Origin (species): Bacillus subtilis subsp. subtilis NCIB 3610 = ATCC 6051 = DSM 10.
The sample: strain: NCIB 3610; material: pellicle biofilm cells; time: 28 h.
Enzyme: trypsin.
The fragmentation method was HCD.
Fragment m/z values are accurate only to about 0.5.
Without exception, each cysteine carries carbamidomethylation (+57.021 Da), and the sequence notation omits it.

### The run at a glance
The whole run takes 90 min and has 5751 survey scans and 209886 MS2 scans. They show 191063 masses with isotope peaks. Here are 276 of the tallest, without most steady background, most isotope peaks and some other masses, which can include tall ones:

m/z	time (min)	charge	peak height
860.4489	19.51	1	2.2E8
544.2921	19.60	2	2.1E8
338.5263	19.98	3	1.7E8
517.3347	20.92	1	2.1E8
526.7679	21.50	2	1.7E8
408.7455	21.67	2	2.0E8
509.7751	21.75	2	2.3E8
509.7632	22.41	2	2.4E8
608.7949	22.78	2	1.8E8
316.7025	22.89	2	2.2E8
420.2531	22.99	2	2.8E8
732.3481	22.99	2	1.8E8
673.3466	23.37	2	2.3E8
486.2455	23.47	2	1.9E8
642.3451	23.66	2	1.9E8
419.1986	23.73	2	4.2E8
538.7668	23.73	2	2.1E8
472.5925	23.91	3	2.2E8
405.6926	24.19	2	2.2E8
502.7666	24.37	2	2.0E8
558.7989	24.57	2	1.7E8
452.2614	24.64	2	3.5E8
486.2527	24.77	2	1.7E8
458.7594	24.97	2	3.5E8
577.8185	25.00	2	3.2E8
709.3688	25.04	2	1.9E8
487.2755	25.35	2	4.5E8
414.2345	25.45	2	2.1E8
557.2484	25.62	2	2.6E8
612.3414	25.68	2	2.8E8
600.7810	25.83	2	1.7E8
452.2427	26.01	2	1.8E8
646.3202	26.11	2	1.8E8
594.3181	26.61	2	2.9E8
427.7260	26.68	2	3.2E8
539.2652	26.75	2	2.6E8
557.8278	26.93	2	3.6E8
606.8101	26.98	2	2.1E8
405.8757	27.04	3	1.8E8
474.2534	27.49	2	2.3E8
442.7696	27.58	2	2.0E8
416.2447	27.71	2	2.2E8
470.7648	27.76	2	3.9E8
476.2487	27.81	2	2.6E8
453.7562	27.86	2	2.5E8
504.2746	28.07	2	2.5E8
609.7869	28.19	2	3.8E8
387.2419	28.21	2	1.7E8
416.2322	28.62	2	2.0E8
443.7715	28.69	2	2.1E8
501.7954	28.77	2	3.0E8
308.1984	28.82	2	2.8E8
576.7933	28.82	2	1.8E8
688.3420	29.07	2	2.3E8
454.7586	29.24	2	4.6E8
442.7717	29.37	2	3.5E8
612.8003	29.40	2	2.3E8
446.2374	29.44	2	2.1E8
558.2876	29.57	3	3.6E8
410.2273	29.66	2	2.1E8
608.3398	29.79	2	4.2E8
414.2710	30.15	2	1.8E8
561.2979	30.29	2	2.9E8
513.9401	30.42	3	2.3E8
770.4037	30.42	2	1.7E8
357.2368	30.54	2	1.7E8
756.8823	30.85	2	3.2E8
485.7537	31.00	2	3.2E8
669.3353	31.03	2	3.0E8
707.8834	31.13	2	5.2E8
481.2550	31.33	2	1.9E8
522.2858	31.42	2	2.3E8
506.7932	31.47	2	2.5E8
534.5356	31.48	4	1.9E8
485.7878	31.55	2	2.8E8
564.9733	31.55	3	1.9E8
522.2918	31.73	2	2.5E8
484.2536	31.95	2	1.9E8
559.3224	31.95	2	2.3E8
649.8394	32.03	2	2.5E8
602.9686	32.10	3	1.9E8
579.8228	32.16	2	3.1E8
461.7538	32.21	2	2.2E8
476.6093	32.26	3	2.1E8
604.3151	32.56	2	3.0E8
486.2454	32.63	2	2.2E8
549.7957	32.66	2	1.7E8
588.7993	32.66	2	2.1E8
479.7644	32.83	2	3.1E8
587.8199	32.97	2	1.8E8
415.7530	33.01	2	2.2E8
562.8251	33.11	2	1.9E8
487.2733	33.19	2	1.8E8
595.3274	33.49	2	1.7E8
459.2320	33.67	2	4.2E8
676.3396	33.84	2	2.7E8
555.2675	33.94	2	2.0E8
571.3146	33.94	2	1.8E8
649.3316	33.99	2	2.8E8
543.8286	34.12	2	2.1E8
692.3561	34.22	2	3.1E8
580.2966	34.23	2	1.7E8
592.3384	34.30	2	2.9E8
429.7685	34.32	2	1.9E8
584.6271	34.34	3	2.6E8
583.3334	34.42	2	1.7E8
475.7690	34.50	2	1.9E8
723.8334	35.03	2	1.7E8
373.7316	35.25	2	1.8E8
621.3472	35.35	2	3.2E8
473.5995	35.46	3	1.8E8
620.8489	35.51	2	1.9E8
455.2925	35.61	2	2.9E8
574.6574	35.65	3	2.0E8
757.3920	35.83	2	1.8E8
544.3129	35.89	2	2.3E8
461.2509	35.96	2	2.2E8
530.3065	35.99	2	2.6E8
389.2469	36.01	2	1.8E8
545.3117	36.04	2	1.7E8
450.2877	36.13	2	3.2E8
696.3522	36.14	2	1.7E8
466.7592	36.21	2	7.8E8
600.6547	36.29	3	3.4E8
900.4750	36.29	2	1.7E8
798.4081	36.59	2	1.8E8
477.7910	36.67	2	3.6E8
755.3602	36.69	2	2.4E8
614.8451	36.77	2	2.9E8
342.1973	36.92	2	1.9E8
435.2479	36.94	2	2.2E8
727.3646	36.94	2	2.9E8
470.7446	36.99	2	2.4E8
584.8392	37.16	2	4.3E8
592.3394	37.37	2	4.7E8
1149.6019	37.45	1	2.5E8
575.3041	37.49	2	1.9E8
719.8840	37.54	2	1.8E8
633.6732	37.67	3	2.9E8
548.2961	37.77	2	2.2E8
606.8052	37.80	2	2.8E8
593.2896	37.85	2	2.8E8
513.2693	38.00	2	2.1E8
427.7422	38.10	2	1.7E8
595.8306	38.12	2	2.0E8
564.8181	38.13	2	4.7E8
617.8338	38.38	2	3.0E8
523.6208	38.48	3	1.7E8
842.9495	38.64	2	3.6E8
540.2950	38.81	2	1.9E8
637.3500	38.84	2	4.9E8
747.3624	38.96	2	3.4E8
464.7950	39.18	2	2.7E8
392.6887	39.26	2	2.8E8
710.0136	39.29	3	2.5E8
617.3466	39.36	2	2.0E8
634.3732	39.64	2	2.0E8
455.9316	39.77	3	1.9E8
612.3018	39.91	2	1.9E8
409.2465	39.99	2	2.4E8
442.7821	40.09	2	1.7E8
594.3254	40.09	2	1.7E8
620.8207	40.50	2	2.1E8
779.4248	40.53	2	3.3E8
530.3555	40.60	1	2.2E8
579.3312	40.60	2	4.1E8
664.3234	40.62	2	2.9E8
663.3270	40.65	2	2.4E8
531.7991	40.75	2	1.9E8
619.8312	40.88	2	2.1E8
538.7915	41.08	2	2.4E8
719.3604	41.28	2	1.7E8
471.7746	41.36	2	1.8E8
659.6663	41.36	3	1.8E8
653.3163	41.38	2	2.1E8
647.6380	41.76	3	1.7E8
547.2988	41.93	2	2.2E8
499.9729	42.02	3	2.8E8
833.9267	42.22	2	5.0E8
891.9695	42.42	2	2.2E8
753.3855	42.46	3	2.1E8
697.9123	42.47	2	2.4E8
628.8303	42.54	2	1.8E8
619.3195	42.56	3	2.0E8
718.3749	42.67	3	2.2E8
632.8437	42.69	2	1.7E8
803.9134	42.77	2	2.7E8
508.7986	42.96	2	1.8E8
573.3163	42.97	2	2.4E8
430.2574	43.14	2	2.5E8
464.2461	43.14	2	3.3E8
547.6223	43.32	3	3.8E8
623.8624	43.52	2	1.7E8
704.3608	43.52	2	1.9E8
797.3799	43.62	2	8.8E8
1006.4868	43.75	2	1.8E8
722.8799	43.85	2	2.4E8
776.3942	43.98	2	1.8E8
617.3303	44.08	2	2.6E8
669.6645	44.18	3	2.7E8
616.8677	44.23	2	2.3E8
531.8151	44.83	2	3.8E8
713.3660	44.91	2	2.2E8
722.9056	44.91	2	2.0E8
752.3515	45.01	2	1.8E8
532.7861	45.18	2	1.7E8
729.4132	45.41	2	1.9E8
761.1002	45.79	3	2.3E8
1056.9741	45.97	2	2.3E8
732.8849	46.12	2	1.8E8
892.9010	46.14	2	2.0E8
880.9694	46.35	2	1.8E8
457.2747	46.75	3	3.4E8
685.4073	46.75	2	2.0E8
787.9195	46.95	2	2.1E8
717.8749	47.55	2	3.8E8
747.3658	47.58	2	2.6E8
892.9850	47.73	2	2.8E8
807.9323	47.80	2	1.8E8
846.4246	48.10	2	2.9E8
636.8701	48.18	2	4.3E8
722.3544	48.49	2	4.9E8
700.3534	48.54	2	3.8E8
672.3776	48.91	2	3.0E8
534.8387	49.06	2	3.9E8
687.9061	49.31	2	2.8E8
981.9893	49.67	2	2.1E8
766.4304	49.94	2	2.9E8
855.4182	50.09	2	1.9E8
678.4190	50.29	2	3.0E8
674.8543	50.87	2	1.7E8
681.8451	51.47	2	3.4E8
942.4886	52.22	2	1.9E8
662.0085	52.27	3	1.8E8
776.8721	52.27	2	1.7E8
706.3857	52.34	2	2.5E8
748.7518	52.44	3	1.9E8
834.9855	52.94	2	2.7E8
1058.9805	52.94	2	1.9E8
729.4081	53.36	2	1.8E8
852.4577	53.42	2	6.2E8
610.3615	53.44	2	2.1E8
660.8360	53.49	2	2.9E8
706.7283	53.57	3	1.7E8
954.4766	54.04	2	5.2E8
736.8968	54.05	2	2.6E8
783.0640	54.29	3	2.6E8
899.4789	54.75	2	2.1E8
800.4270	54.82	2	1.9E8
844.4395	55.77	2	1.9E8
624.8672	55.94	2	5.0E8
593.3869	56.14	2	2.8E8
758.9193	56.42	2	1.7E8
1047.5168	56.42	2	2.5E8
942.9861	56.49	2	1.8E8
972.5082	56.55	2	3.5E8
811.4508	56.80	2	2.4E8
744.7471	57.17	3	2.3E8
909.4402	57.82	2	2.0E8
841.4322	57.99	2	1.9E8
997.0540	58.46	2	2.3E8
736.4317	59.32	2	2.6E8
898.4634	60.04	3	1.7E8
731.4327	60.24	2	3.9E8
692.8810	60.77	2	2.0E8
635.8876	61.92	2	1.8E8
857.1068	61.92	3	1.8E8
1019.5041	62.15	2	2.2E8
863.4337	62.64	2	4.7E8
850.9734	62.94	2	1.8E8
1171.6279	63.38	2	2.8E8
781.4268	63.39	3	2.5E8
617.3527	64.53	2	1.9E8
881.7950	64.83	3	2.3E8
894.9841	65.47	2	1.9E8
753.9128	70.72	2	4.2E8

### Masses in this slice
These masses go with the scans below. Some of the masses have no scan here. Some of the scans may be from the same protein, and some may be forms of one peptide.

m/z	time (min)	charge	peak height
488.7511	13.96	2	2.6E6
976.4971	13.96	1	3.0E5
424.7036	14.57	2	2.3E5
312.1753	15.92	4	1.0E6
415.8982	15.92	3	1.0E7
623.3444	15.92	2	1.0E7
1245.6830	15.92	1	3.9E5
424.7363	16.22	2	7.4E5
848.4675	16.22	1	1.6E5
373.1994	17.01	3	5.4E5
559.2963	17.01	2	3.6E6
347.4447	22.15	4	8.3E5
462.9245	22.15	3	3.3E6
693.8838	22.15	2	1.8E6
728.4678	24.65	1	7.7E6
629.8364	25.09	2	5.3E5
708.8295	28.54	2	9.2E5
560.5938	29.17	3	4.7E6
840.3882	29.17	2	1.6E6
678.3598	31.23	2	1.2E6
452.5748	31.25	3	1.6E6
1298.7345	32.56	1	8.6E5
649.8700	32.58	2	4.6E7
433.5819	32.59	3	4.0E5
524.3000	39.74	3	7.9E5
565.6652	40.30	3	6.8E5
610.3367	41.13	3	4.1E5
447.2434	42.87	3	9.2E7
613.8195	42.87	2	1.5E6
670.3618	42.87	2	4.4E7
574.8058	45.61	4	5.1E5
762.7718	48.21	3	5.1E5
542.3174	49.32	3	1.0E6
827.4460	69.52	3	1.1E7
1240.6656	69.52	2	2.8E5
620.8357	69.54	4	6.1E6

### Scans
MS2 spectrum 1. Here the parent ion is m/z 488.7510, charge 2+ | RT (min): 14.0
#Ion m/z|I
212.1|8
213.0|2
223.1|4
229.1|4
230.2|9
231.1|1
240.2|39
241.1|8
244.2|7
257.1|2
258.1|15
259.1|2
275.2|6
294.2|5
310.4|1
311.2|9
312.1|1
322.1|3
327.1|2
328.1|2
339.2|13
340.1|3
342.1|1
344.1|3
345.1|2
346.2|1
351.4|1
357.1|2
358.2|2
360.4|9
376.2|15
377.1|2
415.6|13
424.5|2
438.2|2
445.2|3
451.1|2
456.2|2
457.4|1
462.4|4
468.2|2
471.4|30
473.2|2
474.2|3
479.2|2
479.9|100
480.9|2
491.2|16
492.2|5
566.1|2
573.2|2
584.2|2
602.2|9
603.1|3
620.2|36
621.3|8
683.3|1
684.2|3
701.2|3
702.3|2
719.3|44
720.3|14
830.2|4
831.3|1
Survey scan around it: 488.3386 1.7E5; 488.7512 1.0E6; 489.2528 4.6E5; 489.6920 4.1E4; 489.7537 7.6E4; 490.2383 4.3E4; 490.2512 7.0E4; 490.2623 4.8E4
Interpretation: EQVEDTKK
Conf.: 0.99
Other possibilities: none
Ions assigned: 258.1 b2 or y2-NH3 | 275.2 y2 | 339.2 b3-H2O | 358.2 y3-H2O | 360.4 y6++ | 376.2 y3 | 377.1 y3 isotope | 473.2 y4-H2O | 474.2 y4-NH3 | 479.9 p-H2O++ | 491.2 y4 | 492.2 y4 isotope | 602.2 y5-H2O | 620.2 y5 | 621.3 y5 isotope | 684.2 b6-H2O | 701.2 y6-H2O | 719.3 y6 | 720.3 y6 isotope | 830.2 b7 | 831.3 b7 isotope

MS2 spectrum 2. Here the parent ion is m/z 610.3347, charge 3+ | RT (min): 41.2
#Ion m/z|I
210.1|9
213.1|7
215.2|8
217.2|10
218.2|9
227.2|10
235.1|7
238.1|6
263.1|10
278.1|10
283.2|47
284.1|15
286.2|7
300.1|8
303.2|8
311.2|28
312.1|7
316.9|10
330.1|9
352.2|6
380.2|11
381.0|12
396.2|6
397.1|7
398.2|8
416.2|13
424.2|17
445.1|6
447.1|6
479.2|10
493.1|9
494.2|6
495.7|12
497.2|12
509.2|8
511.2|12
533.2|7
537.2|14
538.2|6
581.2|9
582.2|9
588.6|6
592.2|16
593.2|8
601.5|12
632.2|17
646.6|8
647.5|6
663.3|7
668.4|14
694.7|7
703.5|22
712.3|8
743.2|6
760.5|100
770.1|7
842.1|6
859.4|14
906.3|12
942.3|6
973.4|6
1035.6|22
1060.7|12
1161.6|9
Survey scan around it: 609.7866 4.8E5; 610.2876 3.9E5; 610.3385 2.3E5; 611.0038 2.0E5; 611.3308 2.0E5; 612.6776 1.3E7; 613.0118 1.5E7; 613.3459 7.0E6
Interpretation: NT[Dehydrated]ILIMTSNVGASELKR
Conf.: 0.75
Other possibilities: none
Ions assigned: 283.2 a3 | 286.2 y2-NH3 | 303.2 y2 | 311.2 b3 | 316.9 y5++ | 352.2 y6++ | 381.0 y7++ | 396.2 a4 | 398.2 y3-H2O | 416.2 y3 | 424.2 b4 | 537.2 b5 | 538.2 b5 isotope | 581.2 y11++ | 632.2 y5 | 646.6 y12++ | 668.4 b6 | 703.5 y6 or y13++ | 760.5 y7 | 859.4 y8 | 973.4 y9 | 1060.7 y10 | 1161.6 y11

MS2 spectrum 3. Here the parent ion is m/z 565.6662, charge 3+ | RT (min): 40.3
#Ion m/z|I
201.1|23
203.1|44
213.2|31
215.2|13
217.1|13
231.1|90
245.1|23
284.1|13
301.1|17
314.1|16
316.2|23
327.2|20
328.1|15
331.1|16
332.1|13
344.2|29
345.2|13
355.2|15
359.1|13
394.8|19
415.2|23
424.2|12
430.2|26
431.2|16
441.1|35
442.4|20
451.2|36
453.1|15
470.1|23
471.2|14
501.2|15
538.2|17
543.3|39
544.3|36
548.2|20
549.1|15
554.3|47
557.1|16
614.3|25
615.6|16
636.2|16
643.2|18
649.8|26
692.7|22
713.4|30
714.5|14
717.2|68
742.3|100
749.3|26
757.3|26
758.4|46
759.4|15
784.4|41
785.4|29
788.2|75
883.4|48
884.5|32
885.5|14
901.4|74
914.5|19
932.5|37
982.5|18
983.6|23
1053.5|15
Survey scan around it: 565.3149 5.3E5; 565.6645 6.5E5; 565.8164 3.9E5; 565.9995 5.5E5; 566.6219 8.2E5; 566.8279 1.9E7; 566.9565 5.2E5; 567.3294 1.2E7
Interpretation: unassigned

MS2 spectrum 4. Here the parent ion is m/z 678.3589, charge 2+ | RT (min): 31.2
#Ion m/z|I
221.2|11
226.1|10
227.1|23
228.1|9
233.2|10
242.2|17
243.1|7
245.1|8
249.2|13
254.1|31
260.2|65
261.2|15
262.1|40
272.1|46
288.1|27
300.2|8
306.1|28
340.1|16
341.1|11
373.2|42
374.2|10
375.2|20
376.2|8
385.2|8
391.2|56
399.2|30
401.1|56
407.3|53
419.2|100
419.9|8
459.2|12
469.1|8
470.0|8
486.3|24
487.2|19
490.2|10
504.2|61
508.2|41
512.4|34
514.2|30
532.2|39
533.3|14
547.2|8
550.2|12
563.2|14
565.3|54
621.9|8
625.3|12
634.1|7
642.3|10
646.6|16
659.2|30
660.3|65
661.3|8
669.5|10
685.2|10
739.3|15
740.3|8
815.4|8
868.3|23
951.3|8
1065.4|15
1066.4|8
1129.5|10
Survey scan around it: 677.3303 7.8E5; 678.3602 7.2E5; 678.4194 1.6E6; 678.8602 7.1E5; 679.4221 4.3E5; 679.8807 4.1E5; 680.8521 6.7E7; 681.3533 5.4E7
Interpretation: LLNM[Oxidation]ENILHSR
Conf.: 0.99
Other possibilities: none
Ions assigned: 227.1 b2 | 245.1 y2-NH3 | 262.1 y2 | 399.2 y3 | 508.2 y8++ | 512.4 y4 | 565.3 y9++ | 621.9 y10++ | 625.3 y5 | 669.5 p-H2O++ | 739.3 y6 | 740.3 y6 isotope | 868.3 y7 | 1129.5 y9

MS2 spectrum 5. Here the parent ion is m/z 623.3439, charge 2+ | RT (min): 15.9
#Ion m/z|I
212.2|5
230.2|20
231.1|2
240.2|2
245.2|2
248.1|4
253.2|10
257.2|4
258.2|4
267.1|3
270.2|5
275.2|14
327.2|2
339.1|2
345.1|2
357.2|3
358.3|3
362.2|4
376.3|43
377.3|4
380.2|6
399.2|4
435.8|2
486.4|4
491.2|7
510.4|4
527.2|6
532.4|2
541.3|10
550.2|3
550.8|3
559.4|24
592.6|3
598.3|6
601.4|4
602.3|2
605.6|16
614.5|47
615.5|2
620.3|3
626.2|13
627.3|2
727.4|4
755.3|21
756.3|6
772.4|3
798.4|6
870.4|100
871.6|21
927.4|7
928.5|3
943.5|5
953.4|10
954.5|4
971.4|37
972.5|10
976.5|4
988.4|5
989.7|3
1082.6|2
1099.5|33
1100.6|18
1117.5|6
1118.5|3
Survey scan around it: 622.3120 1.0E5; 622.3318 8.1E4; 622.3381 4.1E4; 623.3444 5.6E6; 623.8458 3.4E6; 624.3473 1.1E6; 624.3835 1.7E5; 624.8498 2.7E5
Compared with scan 1, the neutral mass is about 269.19 Da heavier. The peaks in common include scan 1's y2, y3, y4 and y5. Moved by the same mass: scan 1's b7 to 1099.5 (b9 here).
Interpretation: LREQVEDTKK
Conf.: 0.99
Other possibilities: none
Ions assigned: 253.2 b2-NH3 | 270.2 b2 | 275.2 y2 | 376.3 y3 | 377.3 y3 isotope | 399.2 b3 | 491.2 y4 | 527.2 b4 | 541.3 b9-H2O++ | 598.3 a5 | 614.5 p-H2O++ | 620.3 y5 | 626.2 b5 | 627.3 b5 isotope | 755.3 b6 | 756.3 b6 isotope | 870.4 b7 | 871.6 b7 isotope | 953.4 b8-H2O | 954.5 b8-H2O isotope | 971.4 b8 | 972.5 b8 isotope | 976.5 y8 | 1099.5 b9 | 1100.6 b9 isotope

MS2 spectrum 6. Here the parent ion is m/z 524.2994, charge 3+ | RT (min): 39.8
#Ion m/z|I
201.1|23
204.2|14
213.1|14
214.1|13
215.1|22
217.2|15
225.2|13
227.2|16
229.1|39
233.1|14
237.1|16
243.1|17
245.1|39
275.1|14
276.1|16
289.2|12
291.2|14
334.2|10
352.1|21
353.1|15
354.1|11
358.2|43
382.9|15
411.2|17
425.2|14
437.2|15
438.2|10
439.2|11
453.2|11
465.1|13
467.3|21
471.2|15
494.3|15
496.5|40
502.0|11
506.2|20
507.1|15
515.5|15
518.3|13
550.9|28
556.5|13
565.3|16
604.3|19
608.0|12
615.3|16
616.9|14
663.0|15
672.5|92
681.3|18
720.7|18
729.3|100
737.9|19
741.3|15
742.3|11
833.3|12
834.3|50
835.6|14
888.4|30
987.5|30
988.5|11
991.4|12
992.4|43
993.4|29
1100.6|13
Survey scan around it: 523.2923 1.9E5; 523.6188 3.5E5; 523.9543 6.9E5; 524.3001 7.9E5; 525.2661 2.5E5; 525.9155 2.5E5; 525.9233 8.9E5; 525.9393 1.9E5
Interpretation: IDEIIVFHSLEKK
Conf.: 0.99
Other possibilities: none
Ions assigned: 201.1 a2 | 229.1 b2 | 275.1 y2 | 358.2 b3 | 453.2 b4-H2O | 471.2 b4 | 494.3 y8++ | 518.3 p-H2O+++ | 550.9 y9++ | 604.3 y5 | 729.3 y12++ | 888.4 y7 | 987.5 y8 | 988.5 y8 isotope | 1100.6 y9

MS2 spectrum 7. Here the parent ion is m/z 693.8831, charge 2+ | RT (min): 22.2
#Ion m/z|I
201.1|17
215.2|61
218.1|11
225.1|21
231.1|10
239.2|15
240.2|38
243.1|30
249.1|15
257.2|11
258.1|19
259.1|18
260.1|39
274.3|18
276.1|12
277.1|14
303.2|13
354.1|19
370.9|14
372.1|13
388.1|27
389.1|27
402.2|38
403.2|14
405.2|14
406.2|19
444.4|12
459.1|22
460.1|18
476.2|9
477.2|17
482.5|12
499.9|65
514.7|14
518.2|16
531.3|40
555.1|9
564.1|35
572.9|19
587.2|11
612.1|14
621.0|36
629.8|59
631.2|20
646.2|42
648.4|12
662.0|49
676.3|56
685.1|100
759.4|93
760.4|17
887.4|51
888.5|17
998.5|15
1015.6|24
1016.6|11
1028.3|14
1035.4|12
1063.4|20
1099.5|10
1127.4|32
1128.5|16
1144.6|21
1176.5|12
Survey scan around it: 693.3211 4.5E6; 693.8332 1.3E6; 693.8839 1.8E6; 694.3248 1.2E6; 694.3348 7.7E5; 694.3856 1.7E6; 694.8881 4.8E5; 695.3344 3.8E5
Interpretation: ELEQKLDEVRK
Conf.: 0.99
Other possibilities: none
Ions assigned: 215.2 a2 | 225.1 b2-H2O | 243.1 b2 | 303.2 y2 | 354.1 b3-H2O | 372.1 b3 | 402.2 y3 | 403.2 y3 isotope | 444.4 y7++ | 531.3 y4 | 572.9 y9++ | 621.0 b10++ | 629.8 y10++ | 646.2 y5 | 685.1 p-H2O++ | 759.4 y6 | 760.4 y6 isotope | 887.4 y7 | 888.5 y7 isotope | 998.5 y8-NH3 | 1015.6 y8 | 1016.6 y8 isotope | 1144.6 y9

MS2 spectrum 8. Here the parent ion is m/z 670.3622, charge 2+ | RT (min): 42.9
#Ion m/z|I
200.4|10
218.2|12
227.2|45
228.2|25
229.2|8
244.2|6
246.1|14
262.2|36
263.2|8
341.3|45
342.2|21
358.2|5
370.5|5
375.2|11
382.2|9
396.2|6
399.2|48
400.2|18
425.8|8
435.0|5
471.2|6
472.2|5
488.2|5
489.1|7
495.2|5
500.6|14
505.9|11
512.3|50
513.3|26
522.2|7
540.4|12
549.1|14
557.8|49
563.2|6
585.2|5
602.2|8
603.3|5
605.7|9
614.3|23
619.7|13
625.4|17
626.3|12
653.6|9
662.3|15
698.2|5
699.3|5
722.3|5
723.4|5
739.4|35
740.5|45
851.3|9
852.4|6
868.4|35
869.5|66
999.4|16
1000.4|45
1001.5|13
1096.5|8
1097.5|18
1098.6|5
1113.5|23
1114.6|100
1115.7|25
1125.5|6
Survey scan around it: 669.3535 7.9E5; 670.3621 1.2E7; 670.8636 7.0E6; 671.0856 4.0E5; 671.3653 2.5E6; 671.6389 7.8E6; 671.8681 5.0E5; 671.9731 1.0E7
Against scan 4, the neutral mass is about 15.99 Da lighter. Recurring here: scan 4's b2, y2, y3, y4, y5, y6 and y7. Moved by the same mass, divided by the ion's charge: that scan's y9 to 1113.5, y9++ to 557.8.
Interpretation: LLNMENILHSR
Conf.: 0.99
Other possibilities: none
Ions assigned: 227.2 b2 | 244.2 y2-H2O | 262.2 y2 | 341.3 b3 | 382.2 y3-NH3 | 399.2 y3 | 400.2 y3 isotope | 425.8 y7-H2O++ | 435.0 y7++ | 472.2 b4 | 495.2 y4-NH3 | 512.3 y4 | 557.8 y9++ | 625.4 y5 | 662.3 p-NH3++ | 698.2 b6-NH3 | 722.3 y6-NH3 | 739.4 y6 | 851.3 y7-NH3 | 852.4 y7-NH3 isotope | 868.4 y7 | 999.4 y8 | 1096.5 y9-NH3 | 1113.5 y9

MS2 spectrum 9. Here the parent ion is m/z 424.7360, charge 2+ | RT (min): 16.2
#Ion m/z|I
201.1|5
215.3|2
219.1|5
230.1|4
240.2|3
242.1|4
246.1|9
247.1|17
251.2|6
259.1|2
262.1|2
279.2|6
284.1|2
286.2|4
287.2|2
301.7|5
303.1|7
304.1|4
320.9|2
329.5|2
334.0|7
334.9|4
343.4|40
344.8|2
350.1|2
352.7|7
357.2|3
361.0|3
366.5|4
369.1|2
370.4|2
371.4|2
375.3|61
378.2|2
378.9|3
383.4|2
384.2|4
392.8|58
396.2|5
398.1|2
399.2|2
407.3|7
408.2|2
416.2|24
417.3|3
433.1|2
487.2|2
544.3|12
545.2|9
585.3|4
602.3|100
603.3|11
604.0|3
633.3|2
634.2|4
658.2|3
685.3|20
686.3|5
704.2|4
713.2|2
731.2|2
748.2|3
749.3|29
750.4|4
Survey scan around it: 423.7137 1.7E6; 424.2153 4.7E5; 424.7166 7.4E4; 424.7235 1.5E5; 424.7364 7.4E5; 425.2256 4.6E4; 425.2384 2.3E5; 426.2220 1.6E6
Interpretation: VM[Oxidation]GELKR
Conf.: 0.98
Other possibilities: none
Ions assigned: 219.1 a2 | 247.1 b2 | 303.1 y2 | 375.3 y6++ | 433.1 b4 | 602.3 y5 | 603.3 y5 isotope | 749.3 y6 | 750.4 y6 isotope

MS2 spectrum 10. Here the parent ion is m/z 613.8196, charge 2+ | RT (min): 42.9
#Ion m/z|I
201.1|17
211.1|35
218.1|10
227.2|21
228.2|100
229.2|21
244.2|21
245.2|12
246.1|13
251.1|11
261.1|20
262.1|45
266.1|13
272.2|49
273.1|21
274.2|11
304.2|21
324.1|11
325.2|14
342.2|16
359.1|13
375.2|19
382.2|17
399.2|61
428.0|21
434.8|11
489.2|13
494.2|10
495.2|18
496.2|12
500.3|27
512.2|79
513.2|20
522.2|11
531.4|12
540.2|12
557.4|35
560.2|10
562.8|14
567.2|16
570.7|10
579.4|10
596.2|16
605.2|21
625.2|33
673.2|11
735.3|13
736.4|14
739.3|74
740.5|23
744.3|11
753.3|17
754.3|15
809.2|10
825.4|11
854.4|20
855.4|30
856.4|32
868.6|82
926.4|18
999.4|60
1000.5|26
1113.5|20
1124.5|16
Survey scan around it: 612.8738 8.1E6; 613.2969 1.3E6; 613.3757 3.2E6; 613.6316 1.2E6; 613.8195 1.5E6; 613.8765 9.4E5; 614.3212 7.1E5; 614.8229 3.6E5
Against scan 8, this peptide measures about 113.09 Da lighter. The two peak together, so the shorter may have broken off the longer in the ion source. Recurring here: scan 8's y4, y5, y6, y7, y7++, y8, y9 and y9++. Moved by the same mass: scan 8's b3 to 228.2 (b2 here), b4 to 359.1 (b3 here).
Interpretation: LNMENILHSR
Conf.: 0.99
Other possibilities: none
Ions assigned: 211.1 b2-NH3 | 228.2 b2 | 262.1 y2 | 342.2 b3-NH3 | 359.1 b3 | 399.2 y3 | 434.8 y7++ | 494.2 y4-H2O | 495.2 y4-NH3 | 500.3 y8++ | 512.2 y4 | 513.2 y4 isotope | 557.4 y9++ | 625.2 y5 | 739.3 y6 | 868.6 y7 | 999.4 y8 | 1000.5 y8 isotope | 1113.5 y9

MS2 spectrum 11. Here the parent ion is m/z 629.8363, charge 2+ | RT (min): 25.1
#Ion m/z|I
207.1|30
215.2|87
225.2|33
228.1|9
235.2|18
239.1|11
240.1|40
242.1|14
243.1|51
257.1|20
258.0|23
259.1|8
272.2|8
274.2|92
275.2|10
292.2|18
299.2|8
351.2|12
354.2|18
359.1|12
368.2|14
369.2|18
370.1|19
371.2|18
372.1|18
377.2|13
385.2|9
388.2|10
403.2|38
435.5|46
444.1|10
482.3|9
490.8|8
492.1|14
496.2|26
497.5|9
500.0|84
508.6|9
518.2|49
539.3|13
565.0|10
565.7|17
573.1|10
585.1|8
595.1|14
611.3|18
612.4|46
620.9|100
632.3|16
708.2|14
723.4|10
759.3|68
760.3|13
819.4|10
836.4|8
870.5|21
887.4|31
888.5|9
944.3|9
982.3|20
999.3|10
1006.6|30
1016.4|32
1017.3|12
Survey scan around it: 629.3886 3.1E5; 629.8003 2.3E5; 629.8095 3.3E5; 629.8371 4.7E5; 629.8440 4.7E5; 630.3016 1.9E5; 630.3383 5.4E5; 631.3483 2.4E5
Compared with scan 7, the neutral mass is about 128.09 Da lighter. Recurring here: that scan's b2 and b3. Shifted by that mass: scan 7's y3 to 274.2 (y2 here), y4 to 403.2 (y3 here), y5 to 518.2 (y4 here), y7 to 759.3 (y6 here), y8 to 887.4 (y7 here).
Interpretation: ELEQKLDEVR
Conf.: 0.99
Other possibilities: none
Ions assigned: 215.2 a2 | 243.1 b2 | 257.1 y2-NH3 | 274.2 y2 | 354.2 b3-H2O | 372.1 b3 | 403.2 y3 | 518.2 y4 | 611.3 b5-NH3 | 620.9 p-H2O++ | 723.4 b6-H2O | 759.3 y6 | 760.3 y6 isotope | 887.4 y7 | 888.5 y7 isotope | 1016.4 y8 | 1017.3 y8 isotope

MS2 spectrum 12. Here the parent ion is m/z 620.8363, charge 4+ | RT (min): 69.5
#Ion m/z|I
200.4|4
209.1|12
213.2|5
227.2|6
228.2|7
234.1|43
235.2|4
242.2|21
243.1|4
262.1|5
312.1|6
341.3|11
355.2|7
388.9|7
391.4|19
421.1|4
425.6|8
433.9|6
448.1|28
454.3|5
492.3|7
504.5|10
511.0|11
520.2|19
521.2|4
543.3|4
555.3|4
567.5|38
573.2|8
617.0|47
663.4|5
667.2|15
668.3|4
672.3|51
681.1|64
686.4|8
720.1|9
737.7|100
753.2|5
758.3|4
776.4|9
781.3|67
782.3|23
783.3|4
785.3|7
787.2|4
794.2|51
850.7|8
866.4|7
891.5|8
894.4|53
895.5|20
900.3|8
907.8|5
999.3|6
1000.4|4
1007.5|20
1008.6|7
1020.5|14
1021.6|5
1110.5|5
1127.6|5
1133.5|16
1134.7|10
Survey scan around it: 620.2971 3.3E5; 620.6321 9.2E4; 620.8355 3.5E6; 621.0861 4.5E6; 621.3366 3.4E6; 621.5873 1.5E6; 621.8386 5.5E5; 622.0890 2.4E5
Interpretation: AHPDVFNILLQVLEDGRLTDSK
Conf.: 0.99
Other possibilities: none
Ions assigned: 209.1 b2 | 234.1 y2 | 391.4 b7++ | 421.1 b4 | 504.5 b9++ | 511.0 y9++ | 520.2 b5 | 521.2 b5 isotope | 567.5 y15+++ or y10++ | 617.0 y11++ | 667.2 b6 | 668.3 b6 isotope | 681.1 y12++ | 737.7 y13++ | 776.4 y7 | 781.3 b7 | 782.3 b7 isotope | 794.2 y14++ | 850.7 y15++ | 866.4 a8 | 891.5 y8 | 894.4 b8 | 895.5 b8 isotope | 1007.5 b9 | 1008.6 b9 isotope | 1020.5 y9 | 1127.6 y20-H2O++ | 1133.5 y10 | 1134.7 y10 isotope

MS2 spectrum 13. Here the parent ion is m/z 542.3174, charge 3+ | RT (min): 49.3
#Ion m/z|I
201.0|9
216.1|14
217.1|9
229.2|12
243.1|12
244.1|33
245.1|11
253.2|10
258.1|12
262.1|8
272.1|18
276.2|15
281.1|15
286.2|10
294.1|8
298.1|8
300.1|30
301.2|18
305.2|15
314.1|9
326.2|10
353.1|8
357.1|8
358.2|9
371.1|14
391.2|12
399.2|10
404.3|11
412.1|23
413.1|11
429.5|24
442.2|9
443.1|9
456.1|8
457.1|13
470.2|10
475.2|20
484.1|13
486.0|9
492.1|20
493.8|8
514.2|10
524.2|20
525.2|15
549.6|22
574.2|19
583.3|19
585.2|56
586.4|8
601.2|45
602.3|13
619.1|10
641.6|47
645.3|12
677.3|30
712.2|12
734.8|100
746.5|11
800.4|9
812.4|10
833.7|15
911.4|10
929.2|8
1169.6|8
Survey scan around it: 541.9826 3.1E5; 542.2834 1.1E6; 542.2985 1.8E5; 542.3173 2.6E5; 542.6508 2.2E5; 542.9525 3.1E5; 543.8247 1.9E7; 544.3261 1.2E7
Interpretation: VIGQDEAVVAVAKAVR
Conf.: 0.90
Other possibilities: none
Ions assigned: 272.1 y8+++ | 305.2 y9+++ | 457.1 y9++ | 492.1 b10++ or y10++ | 812.4 b8 | 911.4 b9

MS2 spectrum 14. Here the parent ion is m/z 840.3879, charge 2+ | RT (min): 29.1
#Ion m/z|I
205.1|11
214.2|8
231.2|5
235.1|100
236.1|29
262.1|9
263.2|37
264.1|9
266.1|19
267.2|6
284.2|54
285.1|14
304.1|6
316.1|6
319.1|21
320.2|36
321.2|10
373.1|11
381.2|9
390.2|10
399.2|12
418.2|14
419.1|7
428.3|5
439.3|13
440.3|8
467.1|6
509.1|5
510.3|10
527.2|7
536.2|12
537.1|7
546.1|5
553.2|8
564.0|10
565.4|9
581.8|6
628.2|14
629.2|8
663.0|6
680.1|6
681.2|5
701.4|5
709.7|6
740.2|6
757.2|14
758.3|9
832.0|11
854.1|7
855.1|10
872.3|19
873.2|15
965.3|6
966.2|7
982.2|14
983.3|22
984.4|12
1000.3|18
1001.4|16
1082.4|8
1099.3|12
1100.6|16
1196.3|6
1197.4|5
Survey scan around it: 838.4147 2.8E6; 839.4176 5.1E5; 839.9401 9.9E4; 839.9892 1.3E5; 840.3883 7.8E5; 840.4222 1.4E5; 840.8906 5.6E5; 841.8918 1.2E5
Interpretation: YVGFNVQDETQN[Deamidated]HK
Conf.: 0.98
Other possibilities: none
Ions assigned: 235.1 a2 | 263.2 b2 | 266.1 y2-H2O | 284.2 y2 | 320.2 b3 | 381.2 y3-H2O | 399.2 y3 | 439.3 a4 | 467.1 b4 | 509.1 y4-H2O | 527.2 y4 | 553.2 a5 | 564.0 b5-NH3 | 628.2 y5 | 680.1 b6 | 740.2 y6-NH3 | 757.2 y6 | 758.3 y6 isotope | 872.3 y7 | 983.3 y8-NH3 | 984.4 y8-NH3 isotope | 1000.3 y8 | 1082.4 y9-NH3 | 1099.3 y9 | 1196.3 y10-NH3 | 1197.4 y10-NH3 isotope

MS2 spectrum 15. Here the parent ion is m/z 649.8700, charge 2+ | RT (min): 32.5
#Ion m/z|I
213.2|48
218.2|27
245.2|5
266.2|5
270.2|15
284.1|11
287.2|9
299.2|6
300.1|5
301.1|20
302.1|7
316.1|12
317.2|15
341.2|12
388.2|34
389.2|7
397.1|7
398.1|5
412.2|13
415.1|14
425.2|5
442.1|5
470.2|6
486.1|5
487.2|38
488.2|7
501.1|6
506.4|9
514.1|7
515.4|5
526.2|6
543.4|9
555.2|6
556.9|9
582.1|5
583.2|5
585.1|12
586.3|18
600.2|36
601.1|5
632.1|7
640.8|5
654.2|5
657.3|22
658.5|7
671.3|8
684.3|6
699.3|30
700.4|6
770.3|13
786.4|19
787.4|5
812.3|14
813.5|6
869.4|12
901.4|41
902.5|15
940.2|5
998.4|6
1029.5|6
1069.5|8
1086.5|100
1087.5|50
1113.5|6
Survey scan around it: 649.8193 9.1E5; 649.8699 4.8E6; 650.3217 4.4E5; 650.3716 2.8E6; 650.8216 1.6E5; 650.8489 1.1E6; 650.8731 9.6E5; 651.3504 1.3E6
Interpretation: VIGQDEAVVAVAK
Conf.: 0.99
Other possibilities: none
Ions assigned: 213.2 b2 | 218.2 y2 | 270.2 b3 | 299.2 y3-H2O | 317.2 y3 | 388.2 y4 | 389.2 y4 isotope | 470.2 y5-NH3 | 487.2 y5 | 488.2 y5 isotope | 506.4 y10-H2O++ | 586.3 y6 | 600.2 y12++ | 640.8 p-H2O++ | 657.3 y7 | 786.4 y8 | 787.4 y8 isotope | 812.3 b8 | 813.5 b8 isotope | 901.4 y9 | 902.5 y9 isotope | 1029.5 y10 | 1069.5 y11-NH3 | 1086.5 y11 | 1087.5 y11 isotope

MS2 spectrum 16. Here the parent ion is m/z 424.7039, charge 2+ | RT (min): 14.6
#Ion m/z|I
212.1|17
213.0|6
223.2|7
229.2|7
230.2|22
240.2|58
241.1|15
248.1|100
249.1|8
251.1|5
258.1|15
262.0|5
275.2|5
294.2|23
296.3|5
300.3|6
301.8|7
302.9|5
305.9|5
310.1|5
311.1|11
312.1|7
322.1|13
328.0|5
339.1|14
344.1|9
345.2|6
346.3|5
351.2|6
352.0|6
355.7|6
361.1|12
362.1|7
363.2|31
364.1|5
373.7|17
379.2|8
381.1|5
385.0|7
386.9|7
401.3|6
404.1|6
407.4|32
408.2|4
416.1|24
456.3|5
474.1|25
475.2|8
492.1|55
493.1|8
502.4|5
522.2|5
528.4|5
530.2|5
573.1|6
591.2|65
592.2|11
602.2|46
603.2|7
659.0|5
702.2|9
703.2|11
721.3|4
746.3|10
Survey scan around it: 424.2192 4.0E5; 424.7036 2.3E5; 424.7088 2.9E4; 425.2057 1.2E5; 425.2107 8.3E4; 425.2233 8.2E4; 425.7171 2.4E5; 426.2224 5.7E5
Against scan 1, this peptide measures about 128.09 Da lighter. Shifted by that mass: scan 1's b7 to 702.2 (b6 here), y3 to 248.1 (y2 here), y4 to 363.2 (y3 here), y5 to 492.1 (y4 here), y6 to 591.2 (y5 here).
Interpretation: EQVEDTK
Conf.: 0.99
Other possibilities: none
Ions assigned: 248.1 y2 | 258.1 b2 | 339.1 b3-H2O | 363.2 y3 | 364.1 y3 isotope | 474.1 y4-H2O | 492.1 y4 | 493.1 y4 isotope | 591.2 y5 | 592.2 y5 isotope | 702.2 b6

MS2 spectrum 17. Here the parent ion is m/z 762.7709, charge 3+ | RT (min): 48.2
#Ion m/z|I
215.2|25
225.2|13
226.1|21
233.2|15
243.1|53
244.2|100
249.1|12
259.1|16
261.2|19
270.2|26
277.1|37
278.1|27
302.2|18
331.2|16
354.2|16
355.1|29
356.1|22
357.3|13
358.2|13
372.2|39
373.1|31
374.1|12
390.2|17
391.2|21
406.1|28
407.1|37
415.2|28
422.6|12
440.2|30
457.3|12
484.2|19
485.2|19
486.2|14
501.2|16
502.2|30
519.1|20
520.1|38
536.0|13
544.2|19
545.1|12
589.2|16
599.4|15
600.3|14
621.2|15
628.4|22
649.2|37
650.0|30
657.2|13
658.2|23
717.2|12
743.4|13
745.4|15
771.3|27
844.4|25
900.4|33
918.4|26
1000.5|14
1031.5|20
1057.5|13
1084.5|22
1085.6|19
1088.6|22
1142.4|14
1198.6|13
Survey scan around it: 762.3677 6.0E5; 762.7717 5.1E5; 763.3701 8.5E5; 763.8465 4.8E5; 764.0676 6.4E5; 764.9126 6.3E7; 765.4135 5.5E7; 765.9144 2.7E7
Interpretation: RPIGSFIFLGPTGVGK[Butyryl]TELAR
Conf.: 0.35
Other possibilities: none
Ions assigned: 226.1 a2 | 407.1 b4-NH3 | 536.0 b10-H2O++ | 589.2 y5 | 628.4 y12++ | 658.2 b6 | 771.3 b7 | 844.4 y7 | 900.4 b17++ or b8-H2O | 918.4 b8 | 1000.5 y9 | 1031.5 b9 | 1088.6 b10 | 1198.6 y11

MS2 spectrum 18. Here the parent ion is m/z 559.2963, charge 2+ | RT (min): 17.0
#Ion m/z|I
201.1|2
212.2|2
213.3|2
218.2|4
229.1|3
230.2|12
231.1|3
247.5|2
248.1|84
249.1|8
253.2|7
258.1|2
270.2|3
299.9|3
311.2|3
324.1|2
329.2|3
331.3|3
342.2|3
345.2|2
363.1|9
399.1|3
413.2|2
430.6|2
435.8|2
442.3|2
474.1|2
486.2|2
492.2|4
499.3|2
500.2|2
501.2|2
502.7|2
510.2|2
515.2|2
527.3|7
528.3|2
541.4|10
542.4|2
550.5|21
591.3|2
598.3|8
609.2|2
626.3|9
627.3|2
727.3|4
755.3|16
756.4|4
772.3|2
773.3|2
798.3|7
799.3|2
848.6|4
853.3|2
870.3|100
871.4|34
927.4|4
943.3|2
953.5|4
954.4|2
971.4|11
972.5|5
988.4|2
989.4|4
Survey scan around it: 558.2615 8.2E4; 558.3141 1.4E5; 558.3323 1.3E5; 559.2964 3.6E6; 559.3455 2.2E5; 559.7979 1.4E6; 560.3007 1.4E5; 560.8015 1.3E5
Relative to scan 5, the neutral mass is about 128.10 Da lighter. Shared peaks include scan 5's b2, b3, b4, b5, b6, b7 and b8. Shifted by that mass: scan 5's y3 to 248.1 (y2 here), y4 to 363.1 (y3 here), y5 to 492.2 (y4 here).
Interpretation: LREQVEDTK
Conf.: 0.99
Other possibilities: none
Ions assigned: 230.2 y2-H2O | 248.1 y2 | 253.2 b2-NH3 | 270.2 b2 | 363.1 y3 | 399.1 b3 | 492.2 y4 | 510.2 b4-NH3 | 527.3 b4 | 528.3 b4 isotope | 550.5 p-H2O++ | 591.3 y5 | 598.3 a5 | 626.3 b5 | 627.3 b5 isotope | 727.3 a6 | 755.3 b6 | 756.4 b6 isotope | 870.3 b7 | 871.4 b7 isotope | 953.5 b8-H2O | 971.4 b8 | 972.5 b8 isotope

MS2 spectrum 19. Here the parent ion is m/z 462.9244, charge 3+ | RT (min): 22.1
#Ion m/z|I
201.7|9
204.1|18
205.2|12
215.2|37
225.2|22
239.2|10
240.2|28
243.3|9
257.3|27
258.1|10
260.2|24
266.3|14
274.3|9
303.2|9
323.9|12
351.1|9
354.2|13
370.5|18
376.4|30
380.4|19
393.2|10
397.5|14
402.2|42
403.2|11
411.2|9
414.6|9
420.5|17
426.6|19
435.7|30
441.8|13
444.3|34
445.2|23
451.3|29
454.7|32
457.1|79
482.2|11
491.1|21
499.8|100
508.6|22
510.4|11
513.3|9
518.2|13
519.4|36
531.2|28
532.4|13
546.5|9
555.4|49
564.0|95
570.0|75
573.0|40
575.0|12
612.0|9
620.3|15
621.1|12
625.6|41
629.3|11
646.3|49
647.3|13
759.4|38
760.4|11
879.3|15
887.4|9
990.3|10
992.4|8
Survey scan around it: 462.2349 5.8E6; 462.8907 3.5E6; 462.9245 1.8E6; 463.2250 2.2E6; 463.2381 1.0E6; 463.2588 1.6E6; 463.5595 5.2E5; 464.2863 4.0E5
Same neutral mass as scan 7, in a different charge state and at about the same time. Shared peaks include scan 7's y2, y3, y4, y5, y6, y7, y7++ and y9++.
Interpretation: ELEQKLDEVRK
Conf.: 0.99
Other possibilities: none
Ions assigned: 201.7 y3++ | 215.2 a2 | 266.3 y4++ | 303.2 y2 | 323.9 y5++ | 380.4 y6++ | 402.2 y3 | 403.2 y3 isotope | 444.3 y7++ | 457.1 p-H2O+++ | 531.2 y4 | 532.4 y4 isotope | 573.0 y9++ | 629.3 y10++ or y5-NH3 | 646.3 y5 | 647.3 y5 isotope | 759.4 y6 | 760.4 y6 isotope | 887.4 y7

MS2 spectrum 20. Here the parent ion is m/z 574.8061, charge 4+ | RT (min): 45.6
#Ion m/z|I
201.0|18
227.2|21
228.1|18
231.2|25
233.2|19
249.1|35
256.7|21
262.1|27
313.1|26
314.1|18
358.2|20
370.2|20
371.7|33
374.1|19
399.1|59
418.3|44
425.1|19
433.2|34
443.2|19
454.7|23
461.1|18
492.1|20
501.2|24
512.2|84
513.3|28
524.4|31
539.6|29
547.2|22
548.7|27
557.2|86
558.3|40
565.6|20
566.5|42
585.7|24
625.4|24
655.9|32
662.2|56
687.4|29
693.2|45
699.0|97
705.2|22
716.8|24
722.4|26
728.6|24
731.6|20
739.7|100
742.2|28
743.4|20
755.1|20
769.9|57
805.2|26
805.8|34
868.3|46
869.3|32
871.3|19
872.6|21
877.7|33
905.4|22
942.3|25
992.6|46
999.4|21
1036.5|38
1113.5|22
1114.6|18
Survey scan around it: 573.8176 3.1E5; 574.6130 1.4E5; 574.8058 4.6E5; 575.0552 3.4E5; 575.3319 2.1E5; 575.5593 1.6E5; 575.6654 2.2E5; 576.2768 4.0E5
Interpretation: no reliable match

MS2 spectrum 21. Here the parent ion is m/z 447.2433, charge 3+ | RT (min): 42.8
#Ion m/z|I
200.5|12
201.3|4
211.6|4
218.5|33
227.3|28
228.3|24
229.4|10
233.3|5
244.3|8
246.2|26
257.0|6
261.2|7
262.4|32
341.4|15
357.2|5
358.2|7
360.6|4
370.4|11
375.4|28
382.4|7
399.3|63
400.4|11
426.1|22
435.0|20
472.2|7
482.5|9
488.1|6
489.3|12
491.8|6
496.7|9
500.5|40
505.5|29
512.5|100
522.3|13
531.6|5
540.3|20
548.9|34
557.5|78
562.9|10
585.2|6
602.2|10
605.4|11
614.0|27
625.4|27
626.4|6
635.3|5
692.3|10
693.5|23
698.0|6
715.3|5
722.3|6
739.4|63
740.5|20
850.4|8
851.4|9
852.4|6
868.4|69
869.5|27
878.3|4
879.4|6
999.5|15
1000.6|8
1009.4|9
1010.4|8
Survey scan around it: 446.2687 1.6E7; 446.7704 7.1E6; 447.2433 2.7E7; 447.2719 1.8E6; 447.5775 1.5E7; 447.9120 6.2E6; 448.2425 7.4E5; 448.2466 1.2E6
Same neutral mass as scan 8, at another charge and at about the same time. The peaks in common include scan 8's y3, y4, y5, y6, y7, y7++, y8 and y9++.
Interpretation: LLNMENILHSR
Conf.: 0.99
Other possibilities: none
Ions assigned: 200.5 y3++ | 227.3 b2 | 244.3 y2-H2O | 262.4 y2 | 341.4 b3 | 358.2 b6++ | 370.4 y6++ | 399.3 y3 | 400.4 y3 isotope | 435.0 y7++ | 472.2 b4 | 500.5 y8++ | 512.5 y4 | 540.3 b9++ | 557.5 y9++ | 614.0 y10++ | 625.4 y5 | 626.4 y5 isotope | 715.3 b6 | 739.4 y6 | 740.5 y6 isotope | 868.4 y7 | 869.5 y7 isotope | 999.5 y8 | 1000.6 y8 isotope

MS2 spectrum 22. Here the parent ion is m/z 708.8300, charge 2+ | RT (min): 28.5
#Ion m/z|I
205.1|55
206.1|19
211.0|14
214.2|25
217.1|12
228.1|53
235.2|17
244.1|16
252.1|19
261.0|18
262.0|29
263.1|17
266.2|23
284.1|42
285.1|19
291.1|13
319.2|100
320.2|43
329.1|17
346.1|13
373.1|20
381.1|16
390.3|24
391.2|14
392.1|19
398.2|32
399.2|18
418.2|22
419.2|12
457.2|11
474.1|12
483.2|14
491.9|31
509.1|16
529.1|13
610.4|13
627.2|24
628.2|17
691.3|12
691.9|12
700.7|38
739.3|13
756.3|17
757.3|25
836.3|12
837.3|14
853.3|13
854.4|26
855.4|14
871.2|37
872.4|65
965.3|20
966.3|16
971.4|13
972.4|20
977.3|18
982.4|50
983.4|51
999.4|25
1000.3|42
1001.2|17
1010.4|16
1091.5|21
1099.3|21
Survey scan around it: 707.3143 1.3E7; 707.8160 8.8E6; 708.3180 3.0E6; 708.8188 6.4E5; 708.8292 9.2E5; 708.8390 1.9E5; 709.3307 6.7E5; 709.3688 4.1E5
Interpretation: GFNVQDETQNHK
Conf.: 0.99
Other possibilities: none
Ions assigned: 205.1 b2 | 266.2 y2-H2O | 284.1 y2 | 291.1 a3 | 319.2 b3 | 381.1 y3-NH3 | 390.3 a4 | 398.2 y3 | 418.2 b4 | 610.4 y5-NH3 | 627.2 y5 | 700.7 p-NH3++ | 739.3 y6-NH3 | 756.3 y6 | 871.2 y7 | 999.4 y8

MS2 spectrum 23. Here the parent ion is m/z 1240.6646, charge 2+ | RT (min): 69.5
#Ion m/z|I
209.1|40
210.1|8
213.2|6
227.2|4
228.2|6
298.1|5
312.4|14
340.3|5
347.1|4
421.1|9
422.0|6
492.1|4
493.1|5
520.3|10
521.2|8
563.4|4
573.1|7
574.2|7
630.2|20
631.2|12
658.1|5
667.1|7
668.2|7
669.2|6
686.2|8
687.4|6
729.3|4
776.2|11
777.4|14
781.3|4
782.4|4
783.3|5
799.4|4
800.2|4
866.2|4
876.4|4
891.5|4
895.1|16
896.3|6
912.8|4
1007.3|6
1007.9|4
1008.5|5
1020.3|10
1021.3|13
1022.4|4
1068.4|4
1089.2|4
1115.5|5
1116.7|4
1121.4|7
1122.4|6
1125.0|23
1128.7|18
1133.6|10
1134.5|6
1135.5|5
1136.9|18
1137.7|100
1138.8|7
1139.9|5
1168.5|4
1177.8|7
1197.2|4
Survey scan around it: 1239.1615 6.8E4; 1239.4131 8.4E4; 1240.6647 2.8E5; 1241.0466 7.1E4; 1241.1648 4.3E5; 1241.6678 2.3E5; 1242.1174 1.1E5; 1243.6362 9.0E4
Same neutral mass as scan 12, in a different charge state and at about the same time. Recurring here: that scan's b2, b4, b5, b7, y7, y8, y9 and y10.
Interpretation: AHPDVFNILLQVLEDGRLTDSK
Conf.: 0.99
Other possibilities: none
Ions assigned: 209.1 b2 | 421.1 b4 | 492.1 a5 | 520.3 b5 | 563.4 y5 | 776.2 y7 | 781.3 b7 | 876.4 b8-H2O | 891.5 y8 | 1020.3 y9 | 1133.6 y10 | 1134.5 y10 isotope | 1136.9 y20++

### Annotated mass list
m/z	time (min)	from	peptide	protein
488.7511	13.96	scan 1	EQVEDTKK	clpC
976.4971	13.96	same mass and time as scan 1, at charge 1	EQVEDTKK	clpC
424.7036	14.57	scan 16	EQVEDTK	clpC
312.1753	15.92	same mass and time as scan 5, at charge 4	LREQVEDTKK	clpC
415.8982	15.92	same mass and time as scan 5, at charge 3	LREQVEDTKK	clpC
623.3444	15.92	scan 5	LREQVEDTKK	clpC
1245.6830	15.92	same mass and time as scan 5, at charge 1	LREQVEDTKK	clpC
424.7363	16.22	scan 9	VM[Oxidation]GELKR	clpC
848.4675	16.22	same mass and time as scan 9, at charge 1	VM[Oxidation]GELKR	clpC
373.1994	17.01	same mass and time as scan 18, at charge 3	LREQVEDTK	clpC
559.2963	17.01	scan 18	LREQVEDTK	clpC
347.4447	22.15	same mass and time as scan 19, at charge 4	ELEQKLDEVRK	clpC
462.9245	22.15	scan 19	ELEQKLDEVRK	clpC
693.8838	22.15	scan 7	ELEQKLDEVRK	clpC
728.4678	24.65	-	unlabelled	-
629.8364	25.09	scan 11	ELEQKLDEVR	clpC
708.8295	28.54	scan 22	GFNVQDETQNHK	clpC
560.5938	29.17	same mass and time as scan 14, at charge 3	YVGFNVQDETQN[Deamidated]HK	clpC
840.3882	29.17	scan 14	YVGFNVQDETQN[Deamidated]HK	clpC
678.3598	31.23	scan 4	LLNM[Oxidation]ENILHSR	clpC
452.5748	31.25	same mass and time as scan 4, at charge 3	LLNM[Oxidation]ENILHSR	clpC
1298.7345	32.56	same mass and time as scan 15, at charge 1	VIGQDEAVVAVAK	clpC
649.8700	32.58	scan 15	VIGQDEAVVAVAK	clpC
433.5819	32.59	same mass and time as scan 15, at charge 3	VIGQDEAVVAVAK	clpC
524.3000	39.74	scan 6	IDEIIVFHSLEKK	clpC
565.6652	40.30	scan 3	unlabelled	-
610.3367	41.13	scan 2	NT[Dehydrated]ILIMTSNVGASELKR (uncertain)	clpC, if the peptide is right
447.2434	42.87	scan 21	LLNMENILHSR	clpC
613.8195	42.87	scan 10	LNMENILHSR	clpC
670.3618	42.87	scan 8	LLNMENILHSR	clpC
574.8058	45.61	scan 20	unlabelled	-
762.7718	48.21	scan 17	RPIGSFIFLGPTGVGK[Butyryl]TELAR (only a guess)	clpC, if the peptide is right
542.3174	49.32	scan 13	VIGQDEAVVAVAKAVR	clpC
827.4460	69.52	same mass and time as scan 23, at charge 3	AHPDVFNILLQVLEDGRLTDSK	clpC
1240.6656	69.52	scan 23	AHPDVFNILLQVLEDGRLTDSK	clpC
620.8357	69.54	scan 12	AHPDVFNILLQVLEDGRLTDSK	clpC

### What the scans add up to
- Scans 1, 4, 5, 6, 7, 8, 9, 10, 11, 12, 13, 14, 15, 16, 18, 19, 21, 22 and 23: 15 peptides of Negative regulator of genetic competence ClpC/MecB (clpC, P37571). These scans cover residues 415-425, 449-458, 499-525, 622-643, 670-683, 689-695 and 705-717 of its 810 residues. Scans 2 and 17 may belong here too.